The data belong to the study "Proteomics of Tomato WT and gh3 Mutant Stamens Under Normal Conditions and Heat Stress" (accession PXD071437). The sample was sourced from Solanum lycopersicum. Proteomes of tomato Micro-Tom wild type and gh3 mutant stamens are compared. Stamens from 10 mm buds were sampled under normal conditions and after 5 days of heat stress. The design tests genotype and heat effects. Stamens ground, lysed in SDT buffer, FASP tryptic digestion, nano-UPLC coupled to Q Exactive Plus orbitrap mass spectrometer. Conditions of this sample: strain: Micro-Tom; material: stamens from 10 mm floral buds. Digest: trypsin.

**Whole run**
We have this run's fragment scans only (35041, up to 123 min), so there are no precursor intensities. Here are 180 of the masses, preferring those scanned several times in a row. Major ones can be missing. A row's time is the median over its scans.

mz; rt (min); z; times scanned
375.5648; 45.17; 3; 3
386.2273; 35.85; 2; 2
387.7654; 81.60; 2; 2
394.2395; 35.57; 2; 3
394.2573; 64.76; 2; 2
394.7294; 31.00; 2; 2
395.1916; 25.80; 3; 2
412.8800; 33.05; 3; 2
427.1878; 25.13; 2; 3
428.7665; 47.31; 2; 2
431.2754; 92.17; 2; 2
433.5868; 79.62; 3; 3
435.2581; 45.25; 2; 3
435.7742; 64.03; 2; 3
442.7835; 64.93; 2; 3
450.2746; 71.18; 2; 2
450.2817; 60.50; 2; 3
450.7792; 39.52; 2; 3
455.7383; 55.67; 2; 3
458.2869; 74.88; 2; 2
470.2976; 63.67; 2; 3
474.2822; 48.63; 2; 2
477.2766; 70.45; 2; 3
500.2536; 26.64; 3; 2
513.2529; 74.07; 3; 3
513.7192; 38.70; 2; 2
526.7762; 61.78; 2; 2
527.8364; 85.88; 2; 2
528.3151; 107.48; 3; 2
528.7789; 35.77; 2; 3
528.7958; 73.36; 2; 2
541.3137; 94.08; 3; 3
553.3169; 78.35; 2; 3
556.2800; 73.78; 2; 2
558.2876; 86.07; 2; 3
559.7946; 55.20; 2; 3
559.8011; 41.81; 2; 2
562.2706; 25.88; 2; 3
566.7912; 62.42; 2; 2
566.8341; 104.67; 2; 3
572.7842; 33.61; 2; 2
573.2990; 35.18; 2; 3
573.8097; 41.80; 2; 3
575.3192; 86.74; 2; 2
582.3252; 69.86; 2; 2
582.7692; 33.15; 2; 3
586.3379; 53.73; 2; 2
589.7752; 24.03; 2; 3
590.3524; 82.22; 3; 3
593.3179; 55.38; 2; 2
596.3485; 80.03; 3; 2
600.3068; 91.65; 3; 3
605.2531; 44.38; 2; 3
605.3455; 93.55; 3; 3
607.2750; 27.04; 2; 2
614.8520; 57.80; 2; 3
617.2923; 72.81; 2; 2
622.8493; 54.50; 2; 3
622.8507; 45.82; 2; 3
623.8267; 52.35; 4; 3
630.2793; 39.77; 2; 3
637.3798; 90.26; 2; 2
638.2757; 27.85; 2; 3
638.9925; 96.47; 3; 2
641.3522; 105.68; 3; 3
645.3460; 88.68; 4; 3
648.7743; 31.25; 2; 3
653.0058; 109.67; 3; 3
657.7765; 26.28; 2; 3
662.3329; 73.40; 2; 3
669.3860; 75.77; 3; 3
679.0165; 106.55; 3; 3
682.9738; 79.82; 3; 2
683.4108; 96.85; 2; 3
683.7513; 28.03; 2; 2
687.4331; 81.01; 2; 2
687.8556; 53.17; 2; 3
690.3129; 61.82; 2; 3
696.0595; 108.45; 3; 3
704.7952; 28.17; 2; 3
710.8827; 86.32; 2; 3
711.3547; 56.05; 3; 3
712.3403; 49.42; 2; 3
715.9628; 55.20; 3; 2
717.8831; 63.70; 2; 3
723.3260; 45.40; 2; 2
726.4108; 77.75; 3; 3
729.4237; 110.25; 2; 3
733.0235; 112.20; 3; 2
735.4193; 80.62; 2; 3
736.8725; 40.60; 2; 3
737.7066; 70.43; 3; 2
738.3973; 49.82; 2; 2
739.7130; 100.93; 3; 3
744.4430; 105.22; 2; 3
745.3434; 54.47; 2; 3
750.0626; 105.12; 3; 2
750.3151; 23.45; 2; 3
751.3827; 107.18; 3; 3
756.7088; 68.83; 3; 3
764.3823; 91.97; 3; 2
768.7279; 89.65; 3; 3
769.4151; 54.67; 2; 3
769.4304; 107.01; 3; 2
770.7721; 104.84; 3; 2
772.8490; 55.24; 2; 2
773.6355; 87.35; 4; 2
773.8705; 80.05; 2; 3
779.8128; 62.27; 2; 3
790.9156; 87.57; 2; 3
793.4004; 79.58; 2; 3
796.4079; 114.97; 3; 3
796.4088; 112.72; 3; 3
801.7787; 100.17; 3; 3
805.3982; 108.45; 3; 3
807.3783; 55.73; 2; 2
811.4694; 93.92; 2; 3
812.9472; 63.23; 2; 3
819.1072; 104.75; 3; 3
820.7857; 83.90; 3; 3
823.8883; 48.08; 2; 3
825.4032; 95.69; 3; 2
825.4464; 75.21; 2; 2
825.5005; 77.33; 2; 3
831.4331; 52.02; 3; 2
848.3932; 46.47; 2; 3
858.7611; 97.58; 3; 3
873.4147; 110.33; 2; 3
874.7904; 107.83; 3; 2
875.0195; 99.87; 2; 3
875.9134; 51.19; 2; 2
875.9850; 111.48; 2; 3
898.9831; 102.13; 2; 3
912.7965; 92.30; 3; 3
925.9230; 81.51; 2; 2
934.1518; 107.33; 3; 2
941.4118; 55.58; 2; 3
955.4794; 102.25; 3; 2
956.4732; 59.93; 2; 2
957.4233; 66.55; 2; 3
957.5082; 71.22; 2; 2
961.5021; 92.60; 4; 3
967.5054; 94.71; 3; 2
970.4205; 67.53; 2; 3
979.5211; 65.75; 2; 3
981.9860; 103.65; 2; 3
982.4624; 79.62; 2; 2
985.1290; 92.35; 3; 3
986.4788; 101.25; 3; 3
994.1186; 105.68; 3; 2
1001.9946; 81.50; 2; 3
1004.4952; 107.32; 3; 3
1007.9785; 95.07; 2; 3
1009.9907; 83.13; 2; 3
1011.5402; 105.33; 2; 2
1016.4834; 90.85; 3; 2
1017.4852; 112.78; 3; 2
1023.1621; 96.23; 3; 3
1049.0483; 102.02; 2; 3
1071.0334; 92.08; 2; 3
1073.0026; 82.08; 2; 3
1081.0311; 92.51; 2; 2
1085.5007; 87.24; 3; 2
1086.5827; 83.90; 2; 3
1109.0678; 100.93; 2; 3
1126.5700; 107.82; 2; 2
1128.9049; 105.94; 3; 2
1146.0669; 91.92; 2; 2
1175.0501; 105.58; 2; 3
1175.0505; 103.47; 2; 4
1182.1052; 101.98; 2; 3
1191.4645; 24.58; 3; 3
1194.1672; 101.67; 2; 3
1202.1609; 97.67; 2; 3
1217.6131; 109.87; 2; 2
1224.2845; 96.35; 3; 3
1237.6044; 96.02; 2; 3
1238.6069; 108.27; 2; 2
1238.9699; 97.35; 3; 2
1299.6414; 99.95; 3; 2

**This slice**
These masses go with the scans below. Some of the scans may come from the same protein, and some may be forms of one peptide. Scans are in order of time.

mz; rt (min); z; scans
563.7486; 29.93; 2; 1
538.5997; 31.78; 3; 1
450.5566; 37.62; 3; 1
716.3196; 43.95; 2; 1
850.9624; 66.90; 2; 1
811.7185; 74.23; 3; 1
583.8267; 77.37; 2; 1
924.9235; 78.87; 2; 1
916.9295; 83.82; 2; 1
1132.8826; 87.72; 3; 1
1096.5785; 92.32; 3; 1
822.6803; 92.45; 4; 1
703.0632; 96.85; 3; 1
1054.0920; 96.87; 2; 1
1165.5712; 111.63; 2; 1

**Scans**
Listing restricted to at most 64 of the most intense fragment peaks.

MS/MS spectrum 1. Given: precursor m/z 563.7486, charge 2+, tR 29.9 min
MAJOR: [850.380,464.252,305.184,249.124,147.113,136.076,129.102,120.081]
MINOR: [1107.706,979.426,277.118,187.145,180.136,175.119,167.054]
What each peak is: 147.113 y1, 305.184 y3, 850.380 y8, 979.426 y9, 277.118 b2, 129.102 y1-H2O, 249.124 a2, 120.081 immonium F
Putative IDs:
#1 FEDDSVESAK - good, 90%
From: PHP (LOC101258962, A0A3Q7GWM3)

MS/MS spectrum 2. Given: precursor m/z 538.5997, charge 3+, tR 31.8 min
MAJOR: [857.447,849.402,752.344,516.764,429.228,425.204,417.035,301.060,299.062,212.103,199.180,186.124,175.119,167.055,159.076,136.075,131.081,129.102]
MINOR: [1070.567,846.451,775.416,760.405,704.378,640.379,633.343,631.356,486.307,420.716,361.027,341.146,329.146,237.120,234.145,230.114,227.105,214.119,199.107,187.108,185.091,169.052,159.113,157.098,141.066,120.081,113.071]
What each peak is: 175.119 y1, 631.356 y5, 760.405 y6, 857.447 y7, 429.228 y7²⁺, 1070.567 y9, 159.076 b2, 420.716 y7-NH3²⁺, 141.066 b2-H2O, 131.081 a2, 329.146 int NDV, 341.146 int PEN
Putative IDs:
#1 GTGNDVNVPENDVKR - good, 90%
From: Ultraviolet-B receptor UVR8 (A0A3Q7GJR0)

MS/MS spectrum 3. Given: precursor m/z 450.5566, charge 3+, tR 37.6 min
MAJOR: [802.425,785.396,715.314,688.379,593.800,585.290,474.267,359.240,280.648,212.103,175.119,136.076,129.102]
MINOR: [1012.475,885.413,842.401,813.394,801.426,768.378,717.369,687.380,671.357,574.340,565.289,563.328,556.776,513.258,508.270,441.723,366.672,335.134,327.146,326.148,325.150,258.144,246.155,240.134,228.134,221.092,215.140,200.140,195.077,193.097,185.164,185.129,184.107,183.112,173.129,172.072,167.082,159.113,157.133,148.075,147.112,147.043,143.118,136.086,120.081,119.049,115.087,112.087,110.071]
What each peak is: 175.119 y1, 280.648 y4²⁺, 366.672 y6²⁺, 508.270 y9²⁺, 565.289 y10²⁺, 593.800 y11²⁺, 221.092 b2, 335.134 b3, 715.314 y6-NH3, 885.413 y8-NH3, 556.776 y10-NH3²⁺, 585.290 y11-NH3²⁺, 193.097 a2, 172.072 int GN, 200.140 int NL-CO, 228.134 int NL, 112.087 immonium R-NH3, 136.076 immonium Y
Putative IDs:
#1 YGNLGLGDRNDR - firm, 99%
From: Ultraviolet-B receptor UVR8 (A0A3Q7GJR0)

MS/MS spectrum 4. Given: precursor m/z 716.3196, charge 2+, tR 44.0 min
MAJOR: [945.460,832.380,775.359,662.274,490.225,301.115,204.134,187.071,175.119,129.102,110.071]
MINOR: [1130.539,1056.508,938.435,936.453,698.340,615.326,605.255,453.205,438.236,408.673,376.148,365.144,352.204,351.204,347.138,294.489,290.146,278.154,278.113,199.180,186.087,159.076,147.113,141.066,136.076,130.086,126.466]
What each peak is: 175.119 y1, 290.146 y2, 490.225 y4, 605.255 y5, 662.274 y6, 775.359 y7, 832.380 y8, 945.460 y9, 1130.539 y11, 187.071 b2, 159.076 a2, 186.087 int GQ, 301.115 int DGQ
Putative IDs:
#1 GEDGQLGLGDAEDR - firm, 99%
From: Ultraviolet-B receptor UVR8 (A0A3Q7GJR0)

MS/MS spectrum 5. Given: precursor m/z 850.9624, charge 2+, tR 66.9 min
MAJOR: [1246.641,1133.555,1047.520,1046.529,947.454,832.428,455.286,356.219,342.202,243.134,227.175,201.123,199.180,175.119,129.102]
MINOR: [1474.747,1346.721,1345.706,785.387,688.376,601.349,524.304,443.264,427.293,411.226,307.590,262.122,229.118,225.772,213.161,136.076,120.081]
What each peak is: 175.119 y1, 601.349 y5, 688.376 y6, 832.428 y8, 947.454 y9, 1046.529 y10, 1133.555 y11, 1246.641 y12, 1345.706 y13, 1474.747 y14, 227.175 b2, 356.219 b3, 455.286 b4, 199.180 a2, 427.293 a4, 201.123 int LS, 213.161 int VL, 229.118 int EV, 243.134 int IE, 342.202 int IEV
Putative IDs:
#1 IIEVLSVDGSSGQQIR - firm, 99%
From: Ultraviolet-B receptor UVR8 (A0A3Q7GJR0)

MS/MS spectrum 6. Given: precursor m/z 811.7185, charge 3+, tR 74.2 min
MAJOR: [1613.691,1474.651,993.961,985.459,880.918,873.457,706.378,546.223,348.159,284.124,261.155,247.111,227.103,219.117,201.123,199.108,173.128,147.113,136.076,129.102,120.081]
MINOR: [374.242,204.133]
What each peak is: 147.113 y1, 261.155 y2, 374.242 y3, 873.457 y7, 880.918 y14²⁺, 993.961 y16²⁺, 201.123 b2, 348.159 b3, 129.102 y1-H2O, 985.459 y16-NH3²⁺, 173.128 a2, 199.108 int PE-CO, 219.117 int M[Oxidation]V-CO, 227.103 int PE, 247.111 int M[Oxidation]V, 284.124 int PEG, 546.223 int PEGFD, 120.081 immonium F, 136.076 immonium Y
Putative IDs:
#1 SIM[Oxidation]VPEGFDYELYNRNDINK - good, 90%
From: UDP-arabinopyranose mutase (LOC101260112, A0A3Q7FLM7)

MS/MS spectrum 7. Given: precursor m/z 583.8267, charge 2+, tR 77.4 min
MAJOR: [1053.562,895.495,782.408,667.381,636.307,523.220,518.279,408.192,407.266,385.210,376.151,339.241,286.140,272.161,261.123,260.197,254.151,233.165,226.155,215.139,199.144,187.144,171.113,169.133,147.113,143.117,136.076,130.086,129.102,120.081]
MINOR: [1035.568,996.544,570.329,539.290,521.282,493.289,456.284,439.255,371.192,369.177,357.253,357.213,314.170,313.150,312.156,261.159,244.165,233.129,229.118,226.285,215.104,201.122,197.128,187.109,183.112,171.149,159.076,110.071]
What each peak is: 147.113 y1, 260.197 y2, 407.266 y3, 570.329 y4, 667.381 y5, 782.408 y6, 895.495 y7, 996.544 y8, 1053.562 y9, 171.113 b2, 272.161 b3, 129.102 y1-H2O, 130.086 y1-NH3, 518.279 y9-H2O²⁺, 254.151 b3-H2O, 143.117 a2, 244.165 a3, 159.076 int GT, 187.144 int TI-CO, 197.128 int TI-H2O, 201.122 int ID-CO, 215.139 int TI, 229.118 int ID, 233.129 int PY-CO, 233.165 int FL-CO, 261.123 int PY, 261.159 int FL, 376.151 int DPY, 408.192 int PYF, 523.220 int DPYF, 120.081 immonium F, 136.076 immonium Y
Putative IDs:
#1 LGTIDPYFLK - firm, 99%
From: UDP-arabinopyranose mutase (LOC101260112, A0A3Q7FLM7)

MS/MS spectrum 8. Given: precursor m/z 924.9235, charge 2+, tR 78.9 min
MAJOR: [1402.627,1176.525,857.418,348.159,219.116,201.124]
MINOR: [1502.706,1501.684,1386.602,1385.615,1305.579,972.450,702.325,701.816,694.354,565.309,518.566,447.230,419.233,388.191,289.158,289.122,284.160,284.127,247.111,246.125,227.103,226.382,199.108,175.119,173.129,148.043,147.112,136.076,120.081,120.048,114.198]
Against scan 6, the neutral mass is about 584.30 Da lighter. Shared peaks include scan 6's b2 and b3. Moved by the same mass, divided by the ion's charge: that scan's y7 to 289.158 (y2 here), y16²⁺ to 701.816 (y11²⁺ here).
What each peak is: 175.119 y1, 289.158 y2, 565.309 y4, 694.354 y5, 857.418 y6, 972.450 y7, 1176.525 y9, 1305.579 y10, 1402.627 y11, 701.816 y11²⁺, 1501.684 y12, 201.124 b2, 348.159 b3, 447.230 b4, 1385.615 y11-NH3, 284.160 b3-CH4SO, 173.129 a2, 419.233 a4, 199.108 int PE-CO, 219.116 int M[Oxidation]V-CO, 227.103 int PE, 247.111 int M[Oxidation]V, 120.081 immonium F, 136.076 immonium Y, 702.325 y11²⁺ 13C
Putative IDs:
#1 SIM[Oxidation]VPEGFDYELYNR - firm, 99%
From: UDP-arabinopyranose mutase (LOC101260112, A0A3Q7FLM7)

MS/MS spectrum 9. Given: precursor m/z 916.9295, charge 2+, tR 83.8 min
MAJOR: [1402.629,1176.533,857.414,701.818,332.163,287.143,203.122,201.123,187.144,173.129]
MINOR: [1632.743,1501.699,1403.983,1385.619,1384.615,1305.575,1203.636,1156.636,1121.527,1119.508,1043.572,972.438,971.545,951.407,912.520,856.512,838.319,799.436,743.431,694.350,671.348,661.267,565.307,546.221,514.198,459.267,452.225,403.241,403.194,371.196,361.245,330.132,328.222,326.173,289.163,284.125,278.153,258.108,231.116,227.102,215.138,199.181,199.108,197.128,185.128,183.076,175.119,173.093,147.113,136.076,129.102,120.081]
Compared with scan 8, the neutral mass is about 15.99 Da lighter. Shared peaks include scan 8's y5, y6, y7, y9, y10, y11, y11²⁺ and y12. Shifted by that mass: scan 8's b3 to 332.163.
What each peak is: 175.119 y1, 289.163 y2, 452.225 y3, 565.307 y4, 694.350 y5, 857.414 y6, 972.438 y7, 1119.508 y8, 1176.533 y9, 1305.575 y10, 1402.629 y11, 701.818 y11²⁺, 1501.699 y12, 1632.743 y13, 201.123 b2, 332.163 b3, 1384.615 y11-H2O, 173.129 a2, 197.128 int VP, 199.108 int PE-CO, 203.122 int MV-CO, 227.102 int PE, 231.116 int MV, 284.125 int PEG, 326.173 int VPE, 546.221 int PEGFD, 120.081 immonium F, 136.076 immonium Y, 1385.619 y11-H2O 13C
Putative IDs:
#1 SIMVPEGFDYELYNR - firm, 99%
From: UDP-arabinopyranose mutase (LOC101260112, A0A3Q7FLM7)
Likely also present: TILSSETMDIPDGITIK (2+, m/z 917.48): 147.113 y1, 215.138 b2, 328.222 b3, 361.245 y3, 743.431 y7, 856.512 y8, 971.545 y9, 1203.636 y11

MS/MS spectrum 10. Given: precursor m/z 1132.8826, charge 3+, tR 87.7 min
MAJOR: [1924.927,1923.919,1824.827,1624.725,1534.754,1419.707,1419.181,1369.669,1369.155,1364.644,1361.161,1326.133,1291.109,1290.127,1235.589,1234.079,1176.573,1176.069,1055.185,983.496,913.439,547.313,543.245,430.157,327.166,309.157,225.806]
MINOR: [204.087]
What each peak is: 547.313 y5, 983.496 y9, 1235.589 y11, 1624.725 y15, 1824.827 y17, 1923.919 y18, 1176.069 y22²⁺, 1290.127 y24²⁺, 1369.155 y26²⁺, 309.157 int PTQ-H2O, 327.166 int PTQ, 430.157 int DGQE, 1176.573 y22²⁺ 13C, 1369.669 y26²⁺ 13C
Putative IDs:
#1 FSPTQVSALDGQEIVSLTC[Carbamidomethyl]GADHTTAYSEALK - good, 90%
From: Ultraviolet-B receptor UVR8 (A0A3Q7GJR0)

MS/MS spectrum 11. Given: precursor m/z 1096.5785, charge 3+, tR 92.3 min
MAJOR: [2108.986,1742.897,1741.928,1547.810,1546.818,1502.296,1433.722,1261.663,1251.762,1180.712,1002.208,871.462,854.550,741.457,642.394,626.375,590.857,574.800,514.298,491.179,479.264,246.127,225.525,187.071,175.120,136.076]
What each peak is: 175.120 y1, 514.298 y4, 642.394 y5, 741.457 y6, 854.550 y7, 1180.712 y10, 590.857 y10²⁺, 1251.762 y11, 626.375 y11²⁺, 1741.928 y15, 871.462 y15²⁺, 187.071 b2, 1433.722 b14, 1546.818 b15, 491.179 int PDYD, 136.076 immonium Y
Putative IDs:
#1 EGVPTAASHGLWLNIPDYDAPTQLVKPLER - good, 90%
From: UDP-arabinopyranose mutase (LOC101260112, A0A3Q7FLM7)

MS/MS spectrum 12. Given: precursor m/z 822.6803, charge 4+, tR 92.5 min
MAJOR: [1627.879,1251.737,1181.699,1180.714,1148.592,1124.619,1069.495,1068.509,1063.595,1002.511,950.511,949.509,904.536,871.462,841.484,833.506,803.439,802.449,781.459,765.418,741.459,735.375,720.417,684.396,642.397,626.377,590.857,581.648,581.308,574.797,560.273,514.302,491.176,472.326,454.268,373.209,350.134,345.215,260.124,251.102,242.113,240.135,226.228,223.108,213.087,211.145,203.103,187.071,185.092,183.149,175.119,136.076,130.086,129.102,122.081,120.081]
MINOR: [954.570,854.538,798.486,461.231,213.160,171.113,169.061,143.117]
The same neutral mass as scan 11, in a different charge state and at about the same time. Shared peaks include that scan's y5, y6, y7, y10, y10²⁺, y11, y11²⁺ and y15²⁺.
What each peak is: 175.119 y1, 514.302 y4, 642.397 y5, 741.459 y6, 854.538 y7, 1180.714 y10, 590.857 y10²⁺, 1251.737 y11, 626.377 y11²⁺, 765.418 y13²⁺, 871.462 y15²⁺, 581.308 y15³⁺, 187.071 b2, 169.061 b2-H2O, 1002.511 b11-H2O, 350.134 int YDA, 491.176 int PDYD, 136.076 immonium Y, 581.648 y15³⁺ 13C
Putative IDs:
#1 EGVPTAASHGLWLNIPDYDAPTQLVKPLER - good, 90%
From: UDP-arabinopyranose mutase (LOC101260112, A0A3Q7FLM7)

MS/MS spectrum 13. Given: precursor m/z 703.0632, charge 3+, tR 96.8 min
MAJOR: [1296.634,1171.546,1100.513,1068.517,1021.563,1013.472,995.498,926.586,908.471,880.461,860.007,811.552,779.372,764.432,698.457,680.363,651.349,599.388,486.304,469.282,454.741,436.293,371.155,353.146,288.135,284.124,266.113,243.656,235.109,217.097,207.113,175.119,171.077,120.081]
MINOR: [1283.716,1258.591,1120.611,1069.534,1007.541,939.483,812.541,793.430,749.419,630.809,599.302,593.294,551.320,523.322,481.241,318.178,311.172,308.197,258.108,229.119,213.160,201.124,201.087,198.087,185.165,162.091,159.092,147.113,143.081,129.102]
What each peak is: 175.119 y1, 486.304 y4, 243.656 y4²⁺, 599.388 y5, 698.457 y6, 1283.716 y11, 860.007 y15²⁺, 201.087 b2, 939.483 b9, 1068.517 b10, 1296.634 b12, 469.282 y4-NH3, 284.124 b3-H2O, 371.155 b4-H2O, 185.165 int IV-CO, 201.124 int LD-CO, 213.160 int IV, 229.119 int LD, 308.197 int PPL, 436.293 int PPLK, 551.320 int PPLKD, 680.363 int PPLKDE
Putative IDs:
#1 [Acetyl]-ASTSPPLKDELDIVIPTIR - firm, 99%
From: UDP-arabinopyranose mutase (LOC101260112, A0A3Q7FLM7)

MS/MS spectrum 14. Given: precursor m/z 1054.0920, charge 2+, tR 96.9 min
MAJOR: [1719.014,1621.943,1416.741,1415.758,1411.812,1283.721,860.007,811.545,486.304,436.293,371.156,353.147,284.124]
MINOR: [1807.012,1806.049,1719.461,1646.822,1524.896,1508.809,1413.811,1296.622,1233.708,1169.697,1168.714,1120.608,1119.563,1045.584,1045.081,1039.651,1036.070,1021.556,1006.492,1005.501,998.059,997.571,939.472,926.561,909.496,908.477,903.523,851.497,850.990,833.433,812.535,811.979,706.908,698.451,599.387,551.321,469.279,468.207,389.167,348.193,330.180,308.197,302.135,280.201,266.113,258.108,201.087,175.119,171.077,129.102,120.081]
The same neutral mass as scan 13, at another charge and at about the same time. The peaks in common include scan 13's b9, b12, y1, y4, y5, y6, y11 and y15²⁺.
What each peak is: 175.119 y1, 486.304 y4, 599.387 y5, 698.451 y6, 811.545 y7, 926.561 y8, 1039.651 y9, 1168.714 y10, 1283.721 y11, 1411.812 y12, 1524.896 y13, 1621.943 y14, 1719.014 y15, 860.007 y15²⁺, 1806.049 y16, 903.523 y16²⁺, 997.571 y18²⁺, 201.087 b2, 302.135 b3, 389.167 b4, 939.472 b9, 1296.622 b12, 1508.809 b14, 469.279 y4-NH3, 850.990 y15-H2O²⁺, 851.497 y15-NH3²⁺, 284.124 b3-H2O, 371.156 b4-H2O, 468.207 b5-H2O, 1045.081 precursor-H2O²⁺, 1045.584 precursor-NH3²⁺, 308.197 int PPL, 436.293 int PPLK, 551.321 int PPLKD
Putative IDs:
#1 [Acetyl]-ASTSPPLKDELDIVIPTIR - good, 90%
From: UDP-arabinopyranose mutase (LOC101260112, A0A3Q7FLM7)

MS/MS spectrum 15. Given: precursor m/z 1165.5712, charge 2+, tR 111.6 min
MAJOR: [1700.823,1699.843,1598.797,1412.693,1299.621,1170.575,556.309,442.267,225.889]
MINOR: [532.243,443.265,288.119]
What each peak is: 442.267 y4, 556.309 y5, 1170.575 y10, 1299.621 y11, 1412.693 y12, 1598.797 y13, 1699.843 y14, 532.243 b5, 288.119 int SEA
Putative IDs:
#1 LSEAMVTWIEAWDELNPPTK - good, 90%
From: UDP-arabinopyranose mutase (LOC101260112, A0A3Q7FLM7)

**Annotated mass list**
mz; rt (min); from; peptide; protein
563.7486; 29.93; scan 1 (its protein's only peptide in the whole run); FEDDSVESAK; PHP (A0A3Q7GWM3) (rests on one peptide)
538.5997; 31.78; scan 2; GTGNDVNVPENDVKR; Ultraviolet-B receptor UVR8 (A0A3Q7GJR0)
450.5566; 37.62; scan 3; YGNLGLGDRNDR; Ultraviolet-B receptor UVR8 (A0A3Q7GJR0)
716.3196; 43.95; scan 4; GEDGQLGLGDAEDR; Ultraviolet-B receptor UVR8 (A0A3Q7GJR0)
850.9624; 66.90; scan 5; IIEVLSVDGSSGQQIR; Ultraviolet-B receptor UVR8 (A0A3Q7GJR0)
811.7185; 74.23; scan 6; SIM[Oxidation]VPEGFDYELYNRNDINK; UDP-arabinopyranose mutase (A0A3Q7FLM7)
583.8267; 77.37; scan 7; LGTIDPYFLK; UDP-arabinopyranose mutase (A0A3Q7FLM7)
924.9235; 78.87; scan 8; SIM[Oxidation]VPEGFDYELYNR; UDP-arabinopyranose mutase (A0A3Q7FLM7)
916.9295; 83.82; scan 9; SIMVPEGFDYELYNR; UDP-arabinopyranose mutase (A0A3Q7FLM7)
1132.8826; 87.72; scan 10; FSPTQVSALDGQEIVSLTC[Carbamidomethyl]GADHTTAYSEALK; Ultraviolet-B receptor UVR8 (A0A3Q7GJR0)
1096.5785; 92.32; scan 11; EGVPTAASHGLWLNIPDYDAPTQLVKPLER; UDP-arabinopyranose mutase (A0A3Q7FLM7)
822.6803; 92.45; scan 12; EGVPTAASHGLWLNIPDYDAPTQLVKPLER; UDP-arabinopyranose mutase (A0A3Q7FLM7)
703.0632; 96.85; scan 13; [Acetyl]-ASTSPPLKDELDIVIPTIR; UDP-arabinopyranose mutase (A0A3Q7FLM7)
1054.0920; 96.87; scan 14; [Acetyl]-ASTSPPLKDELDIVIPTIR; UDP-arabinopyranose mutase (A0A3Q7FLM7)
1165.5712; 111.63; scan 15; LSEAMVTWIEAWDELNPPTK; UDP-arabinopyranose mutase (A0A3Q7FLM7)

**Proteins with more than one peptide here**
- Scans 2, 3, 4, 5 and 10: 5 peptides of Ultraviolet-B receptor UVR8 (A0A3Q7GJR0). These scans cover residues 54-99, 164-175, 314-329 and 367-381 of its 384 residues.
- Scans 6, 7, 8, 9, 11, 12, 13, 14 and 15: 6 peptides of UDP-arabinopyranose mutase (LOC101260112, A0A3Q7FLM7). These scans cover residues 2-20, 48-67, 156-185 and 317-346 of its 350 residues.